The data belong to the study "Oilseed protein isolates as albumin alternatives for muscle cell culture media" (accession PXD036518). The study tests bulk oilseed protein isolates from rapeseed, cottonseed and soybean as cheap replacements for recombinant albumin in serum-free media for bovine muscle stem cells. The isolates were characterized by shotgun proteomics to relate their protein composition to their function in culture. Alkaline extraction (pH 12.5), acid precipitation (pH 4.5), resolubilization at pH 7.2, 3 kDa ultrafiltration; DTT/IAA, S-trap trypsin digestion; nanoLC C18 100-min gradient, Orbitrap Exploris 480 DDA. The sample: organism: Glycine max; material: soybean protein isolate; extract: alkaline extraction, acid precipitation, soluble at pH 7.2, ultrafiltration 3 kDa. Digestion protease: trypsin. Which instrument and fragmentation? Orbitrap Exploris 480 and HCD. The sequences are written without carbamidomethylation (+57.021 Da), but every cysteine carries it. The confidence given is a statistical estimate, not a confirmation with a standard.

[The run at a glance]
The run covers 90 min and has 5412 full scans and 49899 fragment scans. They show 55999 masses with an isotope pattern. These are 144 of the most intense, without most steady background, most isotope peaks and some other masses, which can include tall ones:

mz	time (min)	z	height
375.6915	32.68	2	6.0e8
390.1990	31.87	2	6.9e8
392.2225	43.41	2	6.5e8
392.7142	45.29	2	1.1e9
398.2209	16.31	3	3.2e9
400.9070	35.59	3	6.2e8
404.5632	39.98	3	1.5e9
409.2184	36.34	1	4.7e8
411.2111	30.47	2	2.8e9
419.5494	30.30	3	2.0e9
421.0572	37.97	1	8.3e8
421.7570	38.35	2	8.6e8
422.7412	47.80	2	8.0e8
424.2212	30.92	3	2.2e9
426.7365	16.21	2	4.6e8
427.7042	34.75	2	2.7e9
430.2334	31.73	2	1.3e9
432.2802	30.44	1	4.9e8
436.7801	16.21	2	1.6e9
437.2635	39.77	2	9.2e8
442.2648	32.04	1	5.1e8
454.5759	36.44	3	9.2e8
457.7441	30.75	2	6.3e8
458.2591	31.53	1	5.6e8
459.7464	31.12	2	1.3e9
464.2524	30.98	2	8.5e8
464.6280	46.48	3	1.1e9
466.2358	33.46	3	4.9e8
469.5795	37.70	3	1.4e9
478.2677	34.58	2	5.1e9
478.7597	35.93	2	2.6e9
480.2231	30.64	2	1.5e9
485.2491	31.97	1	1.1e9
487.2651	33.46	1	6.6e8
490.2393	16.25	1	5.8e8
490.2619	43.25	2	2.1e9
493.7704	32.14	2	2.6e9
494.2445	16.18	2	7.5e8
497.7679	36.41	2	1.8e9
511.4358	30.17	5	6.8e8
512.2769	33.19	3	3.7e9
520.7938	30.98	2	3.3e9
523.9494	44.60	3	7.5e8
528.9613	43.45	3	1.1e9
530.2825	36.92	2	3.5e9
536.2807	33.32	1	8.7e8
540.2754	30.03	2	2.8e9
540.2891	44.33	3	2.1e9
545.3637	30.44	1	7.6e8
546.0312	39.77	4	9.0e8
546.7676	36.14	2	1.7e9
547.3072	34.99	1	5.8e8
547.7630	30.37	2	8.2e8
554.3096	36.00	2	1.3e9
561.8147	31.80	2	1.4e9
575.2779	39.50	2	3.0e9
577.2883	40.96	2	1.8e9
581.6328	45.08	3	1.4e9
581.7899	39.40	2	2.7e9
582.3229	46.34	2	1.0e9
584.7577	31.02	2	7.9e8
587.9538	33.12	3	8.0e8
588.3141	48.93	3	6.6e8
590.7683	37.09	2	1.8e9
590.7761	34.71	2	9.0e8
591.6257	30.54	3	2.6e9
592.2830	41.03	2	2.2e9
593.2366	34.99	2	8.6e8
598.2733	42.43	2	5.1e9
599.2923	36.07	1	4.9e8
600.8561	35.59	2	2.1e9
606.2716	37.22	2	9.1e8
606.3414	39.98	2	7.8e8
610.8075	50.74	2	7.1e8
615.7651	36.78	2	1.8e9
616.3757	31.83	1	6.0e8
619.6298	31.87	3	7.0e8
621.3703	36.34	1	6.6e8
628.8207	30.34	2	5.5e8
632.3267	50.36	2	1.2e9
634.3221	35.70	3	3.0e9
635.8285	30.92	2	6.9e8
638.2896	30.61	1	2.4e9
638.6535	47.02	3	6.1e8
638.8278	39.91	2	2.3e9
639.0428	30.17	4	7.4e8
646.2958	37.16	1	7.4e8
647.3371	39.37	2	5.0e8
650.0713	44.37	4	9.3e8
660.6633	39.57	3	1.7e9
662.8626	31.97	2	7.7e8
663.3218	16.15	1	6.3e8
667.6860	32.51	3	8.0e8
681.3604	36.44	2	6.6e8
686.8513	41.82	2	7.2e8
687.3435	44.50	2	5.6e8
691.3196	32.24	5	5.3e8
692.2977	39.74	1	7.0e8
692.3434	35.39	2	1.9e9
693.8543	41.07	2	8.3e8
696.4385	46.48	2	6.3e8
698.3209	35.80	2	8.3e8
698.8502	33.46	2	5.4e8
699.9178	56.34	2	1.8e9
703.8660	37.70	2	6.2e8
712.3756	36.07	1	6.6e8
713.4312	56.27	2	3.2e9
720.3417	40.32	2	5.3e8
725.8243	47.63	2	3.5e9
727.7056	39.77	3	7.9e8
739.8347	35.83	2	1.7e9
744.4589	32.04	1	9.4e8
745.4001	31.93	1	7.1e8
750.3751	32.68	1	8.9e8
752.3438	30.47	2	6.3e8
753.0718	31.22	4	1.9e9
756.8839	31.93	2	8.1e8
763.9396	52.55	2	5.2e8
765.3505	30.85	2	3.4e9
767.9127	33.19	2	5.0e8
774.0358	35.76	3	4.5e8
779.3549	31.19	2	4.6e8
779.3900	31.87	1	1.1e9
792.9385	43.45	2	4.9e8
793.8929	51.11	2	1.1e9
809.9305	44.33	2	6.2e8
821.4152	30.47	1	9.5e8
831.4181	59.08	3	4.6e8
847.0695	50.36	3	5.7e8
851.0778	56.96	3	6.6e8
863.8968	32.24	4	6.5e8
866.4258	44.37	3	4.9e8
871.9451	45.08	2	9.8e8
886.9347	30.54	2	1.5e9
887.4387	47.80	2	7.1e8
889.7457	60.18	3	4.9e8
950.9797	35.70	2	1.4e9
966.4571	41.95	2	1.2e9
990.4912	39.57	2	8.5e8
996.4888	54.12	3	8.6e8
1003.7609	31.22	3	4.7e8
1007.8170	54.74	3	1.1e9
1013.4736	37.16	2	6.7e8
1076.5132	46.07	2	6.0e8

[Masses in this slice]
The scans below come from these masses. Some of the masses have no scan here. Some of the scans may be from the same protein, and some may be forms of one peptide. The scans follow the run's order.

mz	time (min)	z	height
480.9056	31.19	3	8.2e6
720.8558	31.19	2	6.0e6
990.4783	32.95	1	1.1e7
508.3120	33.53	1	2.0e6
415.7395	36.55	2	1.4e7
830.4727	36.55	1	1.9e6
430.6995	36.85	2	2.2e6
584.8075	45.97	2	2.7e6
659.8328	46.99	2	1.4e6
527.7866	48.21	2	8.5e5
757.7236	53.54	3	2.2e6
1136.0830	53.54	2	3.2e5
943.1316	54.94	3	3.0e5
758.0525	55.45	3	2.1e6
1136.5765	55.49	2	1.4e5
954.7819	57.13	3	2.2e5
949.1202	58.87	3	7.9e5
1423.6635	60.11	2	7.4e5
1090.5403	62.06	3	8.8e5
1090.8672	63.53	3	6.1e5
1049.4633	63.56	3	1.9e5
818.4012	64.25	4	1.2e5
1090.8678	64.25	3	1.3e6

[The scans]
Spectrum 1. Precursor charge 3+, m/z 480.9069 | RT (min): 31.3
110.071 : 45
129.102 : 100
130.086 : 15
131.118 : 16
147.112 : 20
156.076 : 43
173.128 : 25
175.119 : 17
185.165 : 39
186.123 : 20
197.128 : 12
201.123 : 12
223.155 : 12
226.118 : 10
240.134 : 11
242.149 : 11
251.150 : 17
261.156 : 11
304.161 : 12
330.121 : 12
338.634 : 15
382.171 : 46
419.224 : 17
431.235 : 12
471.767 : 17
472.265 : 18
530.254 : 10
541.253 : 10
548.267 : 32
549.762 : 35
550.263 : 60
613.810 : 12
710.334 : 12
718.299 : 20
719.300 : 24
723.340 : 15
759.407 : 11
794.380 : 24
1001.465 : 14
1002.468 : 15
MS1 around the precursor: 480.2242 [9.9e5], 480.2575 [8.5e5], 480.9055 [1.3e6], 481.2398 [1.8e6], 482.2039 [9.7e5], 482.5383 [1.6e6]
Peak assignments: imm. H = 110.07, y1-H2O = 129.10, y1-NH3 = 130.09, y1 = 147.11, a2 = 186.12, y2 = 261.16, y4 = 419.22, y5-H2O = 530.25, y5 = 548.27, b7 = 723.34, b8 = 794.38
Interpretation: NVIHGSDAVESANK
Estimated confidence: 90%
Alternatives: none in contention

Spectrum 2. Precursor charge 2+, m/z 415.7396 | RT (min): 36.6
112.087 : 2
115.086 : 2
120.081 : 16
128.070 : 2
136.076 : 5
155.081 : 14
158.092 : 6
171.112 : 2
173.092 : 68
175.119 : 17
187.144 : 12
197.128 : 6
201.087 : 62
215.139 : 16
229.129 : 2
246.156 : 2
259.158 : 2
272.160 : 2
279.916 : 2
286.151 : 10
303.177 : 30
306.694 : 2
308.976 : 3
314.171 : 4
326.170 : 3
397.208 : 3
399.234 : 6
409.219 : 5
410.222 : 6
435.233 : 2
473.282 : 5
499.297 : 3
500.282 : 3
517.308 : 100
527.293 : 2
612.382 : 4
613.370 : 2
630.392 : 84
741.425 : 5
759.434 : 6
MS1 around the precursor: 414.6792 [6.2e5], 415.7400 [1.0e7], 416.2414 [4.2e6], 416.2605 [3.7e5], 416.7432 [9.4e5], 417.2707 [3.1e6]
Peak assignments: imm. R-NH3 = 112.09, y1-NH3 = 158.09, int LG = 171.11, a2 = 173.09, y1 = 175.12, int IT-CO = 187.14, int IT-H2O = 197.13, b2 = 201.09, int IT = 215.14, y2-NH3 = 229.13, y2 = 246.16, y5 2+ = 259.16, int TLG = 272.16, y3-NH3 = 286.15, y3 = 303.18, y6-H2O 2+ = 306.69, b3 = 314.17, b4-H2O = 397.21, y4-NH3 = 399.23, y5-H2O = 499.30, y5-NH3 = 500.28, y5 = 517.31, y6-H2O = 612.38, y6-NH3 = 613.37, y6 = 630.39, y7-H2O = 741.43, y7 = 759.43
Interpretation: AEITLGAR
Estimated confidence: 99%
Alternatives: none in contention

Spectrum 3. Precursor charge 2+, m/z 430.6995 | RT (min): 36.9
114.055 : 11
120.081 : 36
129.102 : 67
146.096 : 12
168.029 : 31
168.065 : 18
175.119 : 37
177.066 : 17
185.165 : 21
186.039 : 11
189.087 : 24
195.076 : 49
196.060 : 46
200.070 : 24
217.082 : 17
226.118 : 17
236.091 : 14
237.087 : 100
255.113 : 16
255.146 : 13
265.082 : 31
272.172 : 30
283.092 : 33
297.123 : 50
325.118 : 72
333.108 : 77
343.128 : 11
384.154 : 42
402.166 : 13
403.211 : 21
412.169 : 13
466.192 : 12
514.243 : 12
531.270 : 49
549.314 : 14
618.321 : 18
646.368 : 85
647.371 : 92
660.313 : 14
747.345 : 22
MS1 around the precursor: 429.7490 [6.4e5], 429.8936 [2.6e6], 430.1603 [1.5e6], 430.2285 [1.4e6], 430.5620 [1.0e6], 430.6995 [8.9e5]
Peak assignments: -
Interpretation: unidentified

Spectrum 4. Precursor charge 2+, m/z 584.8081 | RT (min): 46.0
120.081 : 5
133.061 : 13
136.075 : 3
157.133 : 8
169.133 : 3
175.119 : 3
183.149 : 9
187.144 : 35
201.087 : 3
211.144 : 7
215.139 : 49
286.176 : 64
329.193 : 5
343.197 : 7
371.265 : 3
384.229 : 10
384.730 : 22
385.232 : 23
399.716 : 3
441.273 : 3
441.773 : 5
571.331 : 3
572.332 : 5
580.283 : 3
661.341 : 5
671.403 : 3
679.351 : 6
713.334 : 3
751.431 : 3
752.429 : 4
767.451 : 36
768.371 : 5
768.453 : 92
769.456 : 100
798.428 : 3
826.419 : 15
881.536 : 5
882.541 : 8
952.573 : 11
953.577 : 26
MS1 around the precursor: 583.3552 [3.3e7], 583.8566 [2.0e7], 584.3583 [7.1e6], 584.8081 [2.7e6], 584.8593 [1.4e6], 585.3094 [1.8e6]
Peak assignments: imm. F = 120.08, y1 = 133.06, y3 = 343.20, b5 = 580.28, b6-H2O = 661.34, b6 = 679.35, a7 = 798.43, b7 = 826.42
Interpretation: INQHSVFPLN
Estimated confidence: 75%
Alternatives: none in contention

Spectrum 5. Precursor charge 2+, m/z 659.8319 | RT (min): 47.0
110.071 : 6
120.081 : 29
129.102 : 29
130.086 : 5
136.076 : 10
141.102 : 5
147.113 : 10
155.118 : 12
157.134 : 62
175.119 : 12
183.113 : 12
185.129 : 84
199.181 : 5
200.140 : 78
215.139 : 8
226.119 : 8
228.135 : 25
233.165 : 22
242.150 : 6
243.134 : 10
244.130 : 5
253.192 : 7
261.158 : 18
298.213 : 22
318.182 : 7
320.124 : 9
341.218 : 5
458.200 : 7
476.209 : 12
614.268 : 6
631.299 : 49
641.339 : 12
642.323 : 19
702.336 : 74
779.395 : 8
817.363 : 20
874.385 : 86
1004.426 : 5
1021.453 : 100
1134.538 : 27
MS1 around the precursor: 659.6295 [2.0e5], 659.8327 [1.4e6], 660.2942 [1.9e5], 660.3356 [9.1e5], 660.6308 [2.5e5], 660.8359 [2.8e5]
Peak assignments: imm. F = 120.08, a2 = 157.13, y1 = 175.12, b2 = 185.13, b3 = 298.21, int IFG = 318.18, int FGD = 320.12, y5-NH3 = 614.27, y5 = 631.30, y6 = 702.34, y7 = 817.36, y8 = 874.39, y9-NH3 = 1004.43, y9 = 1021.45, y10 = 1134.54
Interpretation: AIIFGDAPNNMR
Estimated confidence: 99%
Alternatives: none in contention

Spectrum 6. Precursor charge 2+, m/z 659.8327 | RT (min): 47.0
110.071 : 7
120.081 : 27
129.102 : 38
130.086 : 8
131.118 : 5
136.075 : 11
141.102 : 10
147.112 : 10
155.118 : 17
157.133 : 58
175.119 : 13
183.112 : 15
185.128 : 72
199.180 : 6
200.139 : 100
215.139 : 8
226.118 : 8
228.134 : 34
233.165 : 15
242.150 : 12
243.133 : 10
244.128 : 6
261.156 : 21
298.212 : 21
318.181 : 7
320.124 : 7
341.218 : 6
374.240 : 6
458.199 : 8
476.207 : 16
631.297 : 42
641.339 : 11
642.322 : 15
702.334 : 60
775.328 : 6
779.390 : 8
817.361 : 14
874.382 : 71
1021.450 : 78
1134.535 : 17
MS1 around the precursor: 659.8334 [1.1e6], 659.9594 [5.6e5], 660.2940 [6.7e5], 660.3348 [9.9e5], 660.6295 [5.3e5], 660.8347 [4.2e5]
The same precursor as scan 5 and at about the same time. Shared peaks include that scan's b3, y1, y5, y6, y7, y8, y9 and y10.
Peak assignments: imm. F = 120.08, a2 = 157.13, y1 = 175.12, b2 = 185.13, b3 = 298.21, int IFG = 318.18, int FGD = 320.12, y5 = 631.30, y6 = 702.33, y7 = 817.36, y8 = 874.38, y9 = 1021.45, y10 = 1134.54
Interpretation: AIIFGDAPNNMR
Estimated confidence: 99%
Alternatives: none in contention

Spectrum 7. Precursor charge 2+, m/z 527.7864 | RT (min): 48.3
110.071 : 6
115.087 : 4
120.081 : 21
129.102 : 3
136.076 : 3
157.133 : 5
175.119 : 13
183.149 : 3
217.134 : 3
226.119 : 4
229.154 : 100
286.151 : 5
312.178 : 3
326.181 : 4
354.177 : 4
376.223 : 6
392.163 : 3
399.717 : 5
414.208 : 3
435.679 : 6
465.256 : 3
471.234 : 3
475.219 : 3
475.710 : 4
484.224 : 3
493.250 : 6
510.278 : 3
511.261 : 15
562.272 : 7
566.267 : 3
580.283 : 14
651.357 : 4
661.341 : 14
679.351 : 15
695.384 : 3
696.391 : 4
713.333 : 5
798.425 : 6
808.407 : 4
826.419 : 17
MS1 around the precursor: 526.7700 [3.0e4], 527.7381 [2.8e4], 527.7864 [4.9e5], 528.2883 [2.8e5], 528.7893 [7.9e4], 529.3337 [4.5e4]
Peak assignments: imm. H = 110.07, imm. F = 120.08, y2 = 229.15, y3 = 376.22, a4 = 465.26, int HSVF = 471.23, b4 = 493.25, b5-H2O = 562.27, b5 = 580.28, a6 = 651.36, b6-H2O = 661.34, b6 = 679.35, a7 = 798.43, b7-H2O = 808.41, b7 = 826.42
Interpretation: INQHSVFPL
Estimated confidence: 98%
Alternatives: none in contention

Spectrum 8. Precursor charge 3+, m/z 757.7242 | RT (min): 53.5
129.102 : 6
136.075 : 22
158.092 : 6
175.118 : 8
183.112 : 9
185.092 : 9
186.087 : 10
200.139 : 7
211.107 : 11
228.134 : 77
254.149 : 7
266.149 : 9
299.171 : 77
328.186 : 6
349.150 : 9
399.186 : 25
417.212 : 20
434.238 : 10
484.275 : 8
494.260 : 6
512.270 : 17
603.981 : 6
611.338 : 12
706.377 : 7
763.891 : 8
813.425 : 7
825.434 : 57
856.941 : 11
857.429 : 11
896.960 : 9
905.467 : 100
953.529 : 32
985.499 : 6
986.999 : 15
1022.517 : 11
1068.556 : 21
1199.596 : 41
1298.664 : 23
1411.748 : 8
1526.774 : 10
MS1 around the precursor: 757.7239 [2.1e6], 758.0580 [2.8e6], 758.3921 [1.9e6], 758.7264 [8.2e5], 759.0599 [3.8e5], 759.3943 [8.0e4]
Peak assignments: imm. Y = 136.08, y1-NH3 = 158.09, y1 = 175.12, int PS = 185.09, int NA = 186.09, a2 = 200.14, b2-NH3 = 211.11, b2 = 228.13, int GPV = 254.15, b3 = 299.17, int VDL = 328.19, int NAY = 349.15, int PSVD = 399.19, int PSVDL = 512.27, int PSVDLV = 611.34, y12 2+ = 706.38, y13 2+ = 763.89, y14 2+ = 813.43, y7 = 825.43, y15 2+ = 856.94, y16-NH3 2+ = 896.96, y16 2+ = 905.47, y8 = 953.53, y17 2+ = 987.00, y18 2+ = 1022.52, y9 = 1068.56, y10 = 1199.60, y11 = 1298.66, y12 = 1411.75, y13 = 1526.77
Interpretation: INAYPSVDLVMDKPNGPVWR
Estimated confidence: 99%
Alternatives: none in contention

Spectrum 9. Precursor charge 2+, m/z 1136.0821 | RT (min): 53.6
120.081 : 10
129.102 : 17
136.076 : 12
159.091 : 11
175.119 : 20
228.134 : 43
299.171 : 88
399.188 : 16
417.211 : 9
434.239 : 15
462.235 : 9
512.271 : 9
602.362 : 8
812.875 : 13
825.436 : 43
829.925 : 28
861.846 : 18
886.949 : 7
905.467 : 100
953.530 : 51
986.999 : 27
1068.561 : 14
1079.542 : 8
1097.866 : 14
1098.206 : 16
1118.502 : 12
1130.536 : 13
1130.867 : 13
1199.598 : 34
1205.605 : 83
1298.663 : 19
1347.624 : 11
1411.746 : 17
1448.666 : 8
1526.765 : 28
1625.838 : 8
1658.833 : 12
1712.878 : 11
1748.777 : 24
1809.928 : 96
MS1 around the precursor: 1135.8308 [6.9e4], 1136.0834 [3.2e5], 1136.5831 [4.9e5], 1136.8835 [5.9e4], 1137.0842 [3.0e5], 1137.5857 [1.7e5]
Same neutral mass as scan 8, in a different charge state and at about the same time. The peaks in common include that scan's y8, y9, y10, y11, y12, y13, y16 2+ and y17 2+.
Peak assignments: imm. Y = 136.08, imm. W = 159.09, y1 = 175.12, b2 = 228.13, b3 = 299.17, int PSVD = 399.19, a4 = 434.24, b4 = 462.24, int PSVDL = 512.27, y7 = 825.44, y16 2+ = 905.47, y8 = 953.53, y17 2+ = 987.00, y9 = 1068.56, y19 2+ = 1079.54, y10 = 1199.60, y11 = 1298.66, y12 = 1411.75, y13 = 1526.77, y14 = 1625.84, y15 = 1712.88, y16 = 1809.93
Interpretation: INAYPSVDLVMDKPNGPVWR
Estimated confidence: 99%
Alternatives: none in contention

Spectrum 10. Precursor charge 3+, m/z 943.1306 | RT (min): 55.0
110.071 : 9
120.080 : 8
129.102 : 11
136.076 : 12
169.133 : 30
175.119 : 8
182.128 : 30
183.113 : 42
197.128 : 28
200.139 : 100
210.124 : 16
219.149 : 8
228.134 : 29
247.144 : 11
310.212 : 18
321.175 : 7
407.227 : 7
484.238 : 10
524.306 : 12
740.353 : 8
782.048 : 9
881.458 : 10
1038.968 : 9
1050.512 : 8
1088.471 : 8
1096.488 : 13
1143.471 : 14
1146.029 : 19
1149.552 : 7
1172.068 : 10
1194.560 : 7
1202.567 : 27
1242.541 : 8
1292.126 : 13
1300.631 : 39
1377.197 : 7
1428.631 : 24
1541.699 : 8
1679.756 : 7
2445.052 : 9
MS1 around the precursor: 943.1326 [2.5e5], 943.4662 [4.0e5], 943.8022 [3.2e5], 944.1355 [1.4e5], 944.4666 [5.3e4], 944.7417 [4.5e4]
Peak assignments: imm. H = 110.07, y1-H2O = 129.10, imm. Y = 136.08, int VP-CO = 169.13, int VP = 197.13, a2 = 200.14, b2-H2O = 210.12, b2 = 228.13, int PVL = 310.21, y3 = 321.18, b4-NH3 = 407.23, y4 = 484.24, int PVLVD = 524.31, y6 = 740.35, y17 2+ = 1038.97, y18 2+ = 1096.49, y9 = 1143.47, y19 2+ = 1146.03, y20 2+ = 1202.57, y10 = 1242.54, y22-NH3 2+ = 1292.13, y22 2+ = 1300.63, y11 = 1428.63, y12 = 1541.70
Interpretation: QVPVLVDLNGNHLWVNCEQQYSSK
Estimated confidence: 99%
Alternatives: none in contention

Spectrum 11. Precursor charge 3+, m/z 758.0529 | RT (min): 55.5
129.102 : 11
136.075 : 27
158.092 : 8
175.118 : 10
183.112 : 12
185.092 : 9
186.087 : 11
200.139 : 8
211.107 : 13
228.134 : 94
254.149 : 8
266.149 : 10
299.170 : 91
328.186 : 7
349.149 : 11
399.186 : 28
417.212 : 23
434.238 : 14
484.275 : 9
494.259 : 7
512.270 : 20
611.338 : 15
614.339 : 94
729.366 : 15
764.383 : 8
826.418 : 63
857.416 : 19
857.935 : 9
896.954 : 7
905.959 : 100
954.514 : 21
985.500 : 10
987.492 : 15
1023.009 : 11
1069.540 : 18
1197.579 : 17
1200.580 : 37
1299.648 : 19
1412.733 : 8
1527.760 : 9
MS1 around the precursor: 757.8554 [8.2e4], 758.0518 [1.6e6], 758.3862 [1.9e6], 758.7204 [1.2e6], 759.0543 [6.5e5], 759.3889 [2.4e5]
Relative to scan 8, this peptide measures about 0.99 Da heavier. Recurring here: that scan's b2, b3 and y1. Shifted by that mass: scan 8's y7 to 826.42, y8 to 954.51, y9 to 1069.54, y10 to 1200.58, y11 to 1299.65.
Peak assignments: imm. Y = 136.08, y1-NH3 = 158.09, y1 = 175.12, int PS = 185.09, int NA = 186.09, a2 = 200.14, b2-NH3 = 211.11, b2 = 228.13, int GPV = 254.15, b3 = 299.17, int VDL = 328.19, int NAY = 349.15, int PSVD = 399.19, int PSVDL = 512.27, int PSVDLV = 611.34, y5 = 614.34, y6 = 729.37, y13 2+ = 764.38, y7 = 826.42, y16-H2O 2+ = 896.95, y16 2+ = 905.96, y8 = 954.51, y17 2+ = 987.49, y18 2+ = 1023.01, y9 = 1069.54, y10 = 1200.58, y11 = 1299.65, y12 = 1412.73, y13 = 1527.76
Interpretation: INAYPSVDLVMDKPN[Deamidated]GPVWR
Estimated confidence: 99%
Alternatives: none in contention

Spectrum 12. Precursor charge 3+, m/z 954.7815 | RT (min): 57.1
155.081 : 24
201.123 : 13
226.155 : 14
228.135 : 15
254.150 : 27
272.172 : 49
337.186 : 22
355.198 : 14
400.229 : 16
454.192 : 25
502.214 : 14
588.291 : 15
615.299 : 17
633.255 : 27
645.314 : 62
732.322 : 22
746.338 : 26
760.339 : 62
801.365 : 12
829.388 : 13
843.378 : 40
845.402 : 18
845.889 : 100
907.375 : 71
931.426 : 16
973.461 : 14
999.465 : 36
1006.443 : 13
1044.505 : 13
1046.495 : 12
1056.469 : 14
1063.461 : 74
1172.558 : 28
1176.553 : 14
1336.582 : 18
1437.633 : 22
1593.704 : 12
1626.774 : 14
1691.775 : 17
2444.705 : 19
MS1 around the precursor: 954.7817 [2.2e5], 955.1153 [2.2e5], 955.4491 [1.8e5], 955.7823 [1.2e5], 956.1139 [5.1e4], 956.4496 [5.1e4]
Peak assignments: int PG = 155.08, b2 = 201.12, int VQ = 228.14, int PGV = 254.15, y2 = 272.17, int PGVT = 355.20, y3 = 400.23, y8 2+ = 454.19, b5 = 502.21, y5 = 588.29, b6 = 615.30, y6 = 645.31, b7 = 746.34, y7 = 760.34, y8-CH4SO = 843.38, b8 = 845.40, y16 2+ = 845.89, y8 = 907.38, b9 = 973.46, y10-CH4SO = 999.47, y9 = 1006.44, b10 = 1044.51, y10 = 1063.46, b11 = 1172.56, y11 = 1176.55, y12 = 1336.58, y13 = 1437.63, y15 = 1593.70, y16-CH4SO = 1626.77
Interpretation: ISGEDLMVQAQPGVTCLGVM[Oxidation]N[Deamidated]GGMQPR
Estimated confidence: 99%
Alternatives: none in contention

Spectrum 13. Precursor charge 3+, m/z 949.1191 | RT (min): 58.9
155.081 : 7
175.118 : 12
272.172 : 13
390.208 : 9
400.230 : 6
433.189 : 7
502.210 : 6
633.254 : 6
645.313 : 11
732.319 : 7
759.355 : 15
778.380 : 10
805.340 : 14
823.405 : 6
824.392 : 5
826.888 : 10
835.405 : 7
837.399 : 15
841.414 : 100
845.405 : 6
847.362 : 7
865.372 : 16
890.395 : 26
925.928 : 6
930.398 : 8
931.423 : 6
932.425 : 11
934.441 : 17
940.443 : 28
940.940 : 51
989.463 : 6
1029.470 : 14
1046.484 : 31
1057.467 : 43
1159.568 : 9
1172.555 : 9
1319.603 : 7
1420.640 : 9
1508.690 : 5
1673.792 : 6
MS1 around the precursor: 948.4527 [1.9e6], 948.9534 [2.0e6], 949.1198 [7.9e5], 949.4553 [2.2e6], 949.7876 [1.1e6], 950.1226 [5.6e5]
Against scan 12, the neutral mass is about 16.99 Da lighter. The peaks in common include that scan's b5, b8, b11, y2, y3 and y6. Moved by the same mass: scan 12's y8 to 890.40, y9 to 989.46, y10 to 1046.48, y11 to 1159.57, y12 to 1319.60.
Peak assignments: y1 = 175.12, y2 = 272.17, y3 = 400.23, b5 = 502.21, y6 = 645.31, y7 = 759.36, y16 2+ = 837.40, b8 = 845.41, y8 = 890.40, y9 = 989.46, y10 = 1046.48, y11 = 1159.57, b11 = 1172.56, y12 = 1319.60, y13 = 1420.64, y16 = 1673.79
Interpretation: ISGEDLMVQAQPGVTCLGVMNGGMQPR
Estimated confidence: 98%
Alternatives: none in contention

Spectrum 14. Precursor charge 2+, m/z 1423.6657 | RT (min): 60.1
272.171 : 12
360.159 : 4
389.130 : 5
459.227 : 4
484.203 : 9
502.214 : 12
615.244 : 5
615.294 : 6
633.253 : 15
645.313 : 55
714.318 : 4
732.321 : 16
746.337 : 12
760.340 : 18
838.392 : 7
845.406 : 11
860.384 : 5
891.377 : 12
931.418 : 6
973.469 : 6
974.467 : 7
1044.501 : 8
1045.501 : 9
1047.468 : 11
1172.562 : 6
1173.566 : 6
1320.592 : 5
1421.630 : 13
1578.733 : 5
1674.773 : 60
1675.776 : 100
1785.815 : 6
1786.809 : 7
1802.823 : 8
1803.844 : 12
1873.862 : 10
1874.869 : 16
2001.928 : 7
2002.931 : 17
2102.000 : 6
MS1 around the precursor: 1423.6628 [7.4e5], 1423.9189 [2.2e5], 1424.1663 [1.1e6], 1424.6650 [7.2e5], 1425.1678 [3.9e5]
Against scan 13, the neutral mass is about 0.98 Da heavier. Recurring here: scan 13's b5, b8, b11, y2 and y6. Moved by the same mass: scan 13's y7 to 760.34, y8 to 891.38, y10 to 1047.47, y12 to 1320.59, y13 to 1421.63.
Peak assignments: y2 = 272.17, int DLM = 360.16, int SGED = 389.13, int DLMV = 459.23, b5-H2O = 484.20, b5 = 502.21, b6 = 615.29, y6 = 645.31, b7 = 746.34, y7 = 760.34, b8 = 845.41, y8 = 891.38, b9 = 973.47, b9 13C = 974.47, b10 = 1044.50, b10 13C = 1045.50, y10 = 1047.47, b11 = 1172.56, b11 13C = 1173.57, y12 = 1320.59, y13 = 1421.63, y16 = 1674.77, y16 13C = 1675.78, y17-NH3 = 1785.82, y17-NH3 13C = 1786.81, y17 = 1802.82, y18 = 1873.86, y18 13C = 1874.87, y19 = 2001.93
Interpretation: ISGEDLMVQAQPGVTCLGVMN[Deamidated]GGMQPR
Estimated confidence: 99%
Alternatives: none in contention

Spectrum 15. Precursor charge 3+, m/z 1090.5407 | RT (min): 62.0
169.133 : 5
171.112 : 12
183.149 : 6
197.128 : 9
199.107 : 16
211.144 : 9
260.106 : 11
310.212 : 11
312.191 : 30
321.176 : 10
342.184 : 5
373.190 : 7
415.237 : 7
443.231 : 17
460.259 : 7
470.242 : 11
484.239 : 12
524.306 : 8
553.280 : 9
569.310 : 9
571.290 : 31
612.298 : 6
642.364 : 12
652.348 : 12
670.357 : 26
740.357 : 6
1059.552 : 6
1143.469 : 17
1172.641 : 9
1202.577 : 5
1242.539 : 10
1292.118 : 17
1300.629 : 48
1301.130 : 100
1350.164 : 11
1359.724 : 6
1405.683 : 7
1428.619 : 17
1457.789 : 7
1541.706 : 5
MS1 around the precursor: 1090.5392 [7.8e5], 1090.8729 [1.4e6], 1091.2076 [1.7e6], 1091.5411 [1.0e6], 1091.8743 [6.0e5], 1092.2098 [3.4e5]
Relative to scan 10, the neutral mass is about 442.23 Da heavier. Shared peaks include that scan's y4, y6, y9, y10, y11, y12, y20 2+ and y22 2+. Moved by the same mass: that scan's b2 to 670.36 (b6 here).
Peak assignments: int VP-CO = 169.13, a2 = 171.11, int PL-CO = 183.15, int VP = 197.13, b2 = 199.11, int PL = 211.14, int MQ = 260.11, int PVL = 310.21, b3 = 312.19, y3 = 321.18, int PLM = 342.18, int LMQ = 373.19, a4 = 415.24, b4 = 443.23, int PLMQ = 470.24, y4 = 484.24, int PVLVD = 524.31, b5-H2O = 553.28, int PLMQV = 569.31, b5 = 571.29, y5 = 612.30, a6 = 642.36, b6-H2O = 652.35, b6 = 670.36, y6 = 740.36, y9 = 1143.47, y20 2+ = 1202.58, y10 = 1242.54, y22-NH3 2+ = 1292.12, y22 2+ = 1300.63, y22 2+ 13C = 1301.13, y23 2+ = 1350.16, y24-NH3 2+ = 1405.68, y11 = 1428.62, y12 = 1541.71
Interpretation: TPLMQVPVLVDLNGNHLWVNCEQQYSSK
Estimated confidence: 99%
Alternatives: none in contention

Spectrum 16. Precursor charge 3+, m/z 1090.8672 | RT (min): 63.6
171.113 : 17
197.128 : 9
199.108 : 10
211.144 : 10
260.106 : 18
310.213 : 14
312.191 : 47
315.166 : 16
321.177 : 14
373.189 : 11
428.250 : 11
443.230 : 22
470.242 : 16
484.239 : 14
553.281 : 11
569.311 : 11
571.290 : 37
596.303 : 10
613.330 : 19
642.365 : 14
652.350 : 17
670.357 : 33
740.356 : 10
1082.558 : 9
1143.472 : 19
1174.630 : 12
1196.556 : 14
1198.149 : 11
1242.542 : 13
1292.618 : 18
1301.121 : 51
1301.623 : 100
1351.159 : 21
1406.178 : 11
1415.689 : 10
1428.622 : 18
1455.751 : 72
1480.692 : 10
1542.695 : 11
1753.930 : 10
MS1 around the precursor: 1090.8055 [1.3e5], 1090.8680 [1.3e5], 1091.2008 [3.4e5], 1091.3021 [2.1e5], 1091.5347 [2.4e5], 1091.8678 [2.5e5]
Against scan 15, the neutral mass is about 0.98 Da heavier. The peaks in common include that scan's b5, b6, y3, y4, y6, y9, y10 and y11. Moved by the same mass, divided by the ion's charge: that scan's y22 2+ to 1301.12.
Peak assignments: a2 = 171.11, int VP = 197.13, b2 = 199.11, int PL = 211.14, int MQ = 260.11, int PVL = 310.21, b3 = 312.19, y3 = 321.18, int LMQ = 373.19, b4 = 443.23, int PLMQ = 470.24, y4 = 484.24, b5-H2O = 553.28, int PLMQV = 569.31, b5 = 571.29, a6 = 642.37, b6-H2O = 652.35, b6 = 670.36, y6 = 740.36, y9 = 1143.47, y10 = 1242.54, y22-NH3 2+ = 1292.62, y22 2+ = 1301.12, y22 2+ 13C = 1301.62, y24-NH3 2+ = 1406.18, y11 = 1428.62
Interpretation: TPLMQVPVLVDLN[Deamidated]GNHLWVNCEQQYSSK
Estimated confidence: 70%
Alternatives: TPLMQVPVLVDLNGN[Deamidated]HLWVNCEQQYSSK (15%)

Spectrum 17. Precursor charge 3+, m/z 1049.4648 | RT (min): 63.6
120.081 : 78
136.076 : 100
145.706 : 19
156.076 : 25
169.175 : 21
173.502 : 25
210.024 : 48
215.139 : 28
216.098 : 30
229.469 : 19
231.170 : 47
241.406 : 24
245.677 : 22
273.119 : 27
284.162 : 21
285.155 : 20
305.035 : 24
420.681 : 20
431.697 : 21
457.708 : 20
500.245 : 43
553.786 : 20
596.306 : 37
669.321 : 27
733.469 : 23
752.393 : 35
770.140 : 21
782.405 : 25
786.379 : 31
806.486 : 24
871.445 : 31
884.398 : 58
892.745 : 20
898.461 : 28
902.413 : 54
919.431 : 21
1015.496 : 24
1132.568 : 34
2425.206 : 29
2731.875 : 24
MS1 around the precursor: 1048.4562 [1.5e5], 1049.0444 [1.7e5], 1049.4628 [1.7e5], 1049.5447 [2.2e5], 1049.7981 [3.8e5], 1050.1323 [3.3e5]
Peak assignments: -
Interpretation: no confident match

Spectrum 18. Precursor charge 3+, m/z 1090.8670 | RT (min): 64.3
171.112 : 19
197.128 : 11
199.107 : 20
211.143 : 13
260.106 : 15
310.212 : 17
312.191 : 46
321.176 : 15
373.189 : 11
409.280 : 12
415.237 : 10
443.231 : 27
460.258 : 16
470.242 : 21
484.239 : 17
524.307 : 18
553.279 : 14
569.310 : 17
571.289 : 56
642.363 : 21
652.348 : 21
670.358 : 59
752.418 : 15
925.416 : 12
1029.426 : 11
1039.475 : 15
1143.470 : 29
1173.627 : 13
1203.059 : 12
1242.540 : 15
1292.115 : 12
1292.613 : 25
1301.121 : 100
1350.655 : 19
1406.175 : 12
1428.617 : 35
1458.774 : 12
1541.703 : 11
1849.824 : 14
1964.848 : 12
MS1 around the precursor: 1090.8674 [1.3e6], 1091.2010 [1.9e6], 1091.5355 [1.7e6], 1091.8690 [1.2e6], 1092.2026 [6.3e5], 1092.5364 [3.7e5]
Against scan 15, this peptide measures about 0.98 Da heavier. The peaks in common include scan 15's b5, b6, y3, y4, y9, y10, y11 and y12. Shifted by that mass, divided by the ion's charge: that scan's y20 2+ to 1203.06, y22 2+ to 1301.12, y23 2+ to 1350.66.
Peak assignments: a2 = 171.11, int VP = 197.13, b2 = 199.11, int PL = 211.14, int MQ = 260.11, int PVL = 310.21, b3 = 312.19, y3 = 321.18, int LMQ = 373.19, int VPVL = 409.28, a4 = 415.24, b4 = 443.23, int PLMQ = 470.24, y4 = 484.24, int PVLVD = 524.31, b5-H2O = 553.28, int PLMQV = 569.31, b5 = 571.29, a6 = 642.36, b6-H2O = 652.35, b6 = 670.36, y15 2+ = 925.42, y8 = 1029.43, y17 2+ = 1039.48, y9 = 1143.47, y20 2+ = 1203.06, y10 = 1242.54, y22-H2O 2+ = 1292.12, y22-NH3 2+ = 1292.61, y22 2+ = 1301.12, y23 2+ = 1350.66, y24-NH3 2+ = 1406.18, y11 = 1428.62, y12 = 1541.70, y15 = 1849.82, y16 = 1964.85
Interpretation: TPLMQVPVLVDLN[Deamidated]GNHLWVNCEQQYSSK
Estimated confidence: 98%
Alternatives: none in contention

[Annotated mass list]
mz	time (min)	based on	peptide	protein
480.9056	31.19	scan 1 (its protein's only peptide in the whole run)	NVIHGSDAVESANK	Nucleoside diphosphate kinase 1 (Q39839) (rests on one peptide)
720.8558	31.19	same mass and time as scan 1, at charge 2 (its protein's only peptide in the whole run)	NVIHGSDAVESANK	Nucleoside diphosphate kinase 1 (Q39839) (rests on one peptide)
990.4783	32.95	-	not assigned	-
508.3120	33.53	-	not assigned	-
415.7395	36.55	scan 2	AEITLGAR	BG
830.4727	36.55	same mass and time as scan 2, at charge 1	AEITLGAR	BG
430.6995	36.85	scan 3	not assigned	-
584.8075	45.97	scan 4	INQHSVFPLN (uncertain)	BG, if the peptide is right
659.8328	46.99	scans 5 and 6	AIIFGDAPNNMR	BG
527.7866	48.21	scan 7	INQHSVFPL	BG
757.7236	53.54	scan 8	INAYPSVDLVMDKPNGPVWR	BG (or a close relative)
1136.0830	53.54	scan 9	INAYPSVDLVMDKPNGPVWR	BG (or a close relative)
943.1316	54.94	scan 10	QVPVLVDLNGNHLWVNCEQQYSSK	BG
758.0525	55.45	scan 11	INAYPSVDLVMDKPN[Deamidated]GPVWR	BG (or a close relative)
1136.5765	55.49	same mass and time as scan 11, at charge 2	INAYPSVDLVMDKPN[Deamidated]GPVWR	BG (or a close relative)
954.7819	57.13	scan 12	ISGEDLMVQAQPGVTCLGVM[Oxidation]N[Deamidated]GGMQPR	BG (or a close relative)
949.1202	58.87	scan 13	ISGEDLMVQAQPGVTCLGVMNGGMQPR	BG (or a close relative)
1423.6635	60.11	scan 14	ISGEDLMVQAQPGVTCLGVMN[Deamidated]GGMQPR	BG (or a close relative)
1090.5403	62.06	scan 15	TPLMQVPVLVDLNGNHLWVNCEQQYSSK	BG
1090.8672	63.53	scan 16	TPLMQVPVLVDLN[Deamidated]GNHLWVNCEQQYSSK (site uncertain)	BG
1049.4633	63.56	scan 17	not assigned	-
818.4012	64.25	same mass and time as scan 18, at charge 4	TPLMQVPVLVDLN[Deamidated]GNHLWVNCEQQYSSK	BG
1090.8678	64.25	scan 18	TPLMQVPVLVDLN[Deamidated]GNHLWVNCEQQYSSK	BG

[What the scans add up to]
- Scans 2, 5, 6, 7, 8, 9, 10, 11, 12, 13, 14, 15, 16 and 18: 7 peptides of Basic 7S globulin (BG, P13917). These scans cover residues 55-82, 219-230, 263-271 and 334-388 of its 427 residues. 2 of the peptides could also come from a close relative. Scan 4 may belong here too.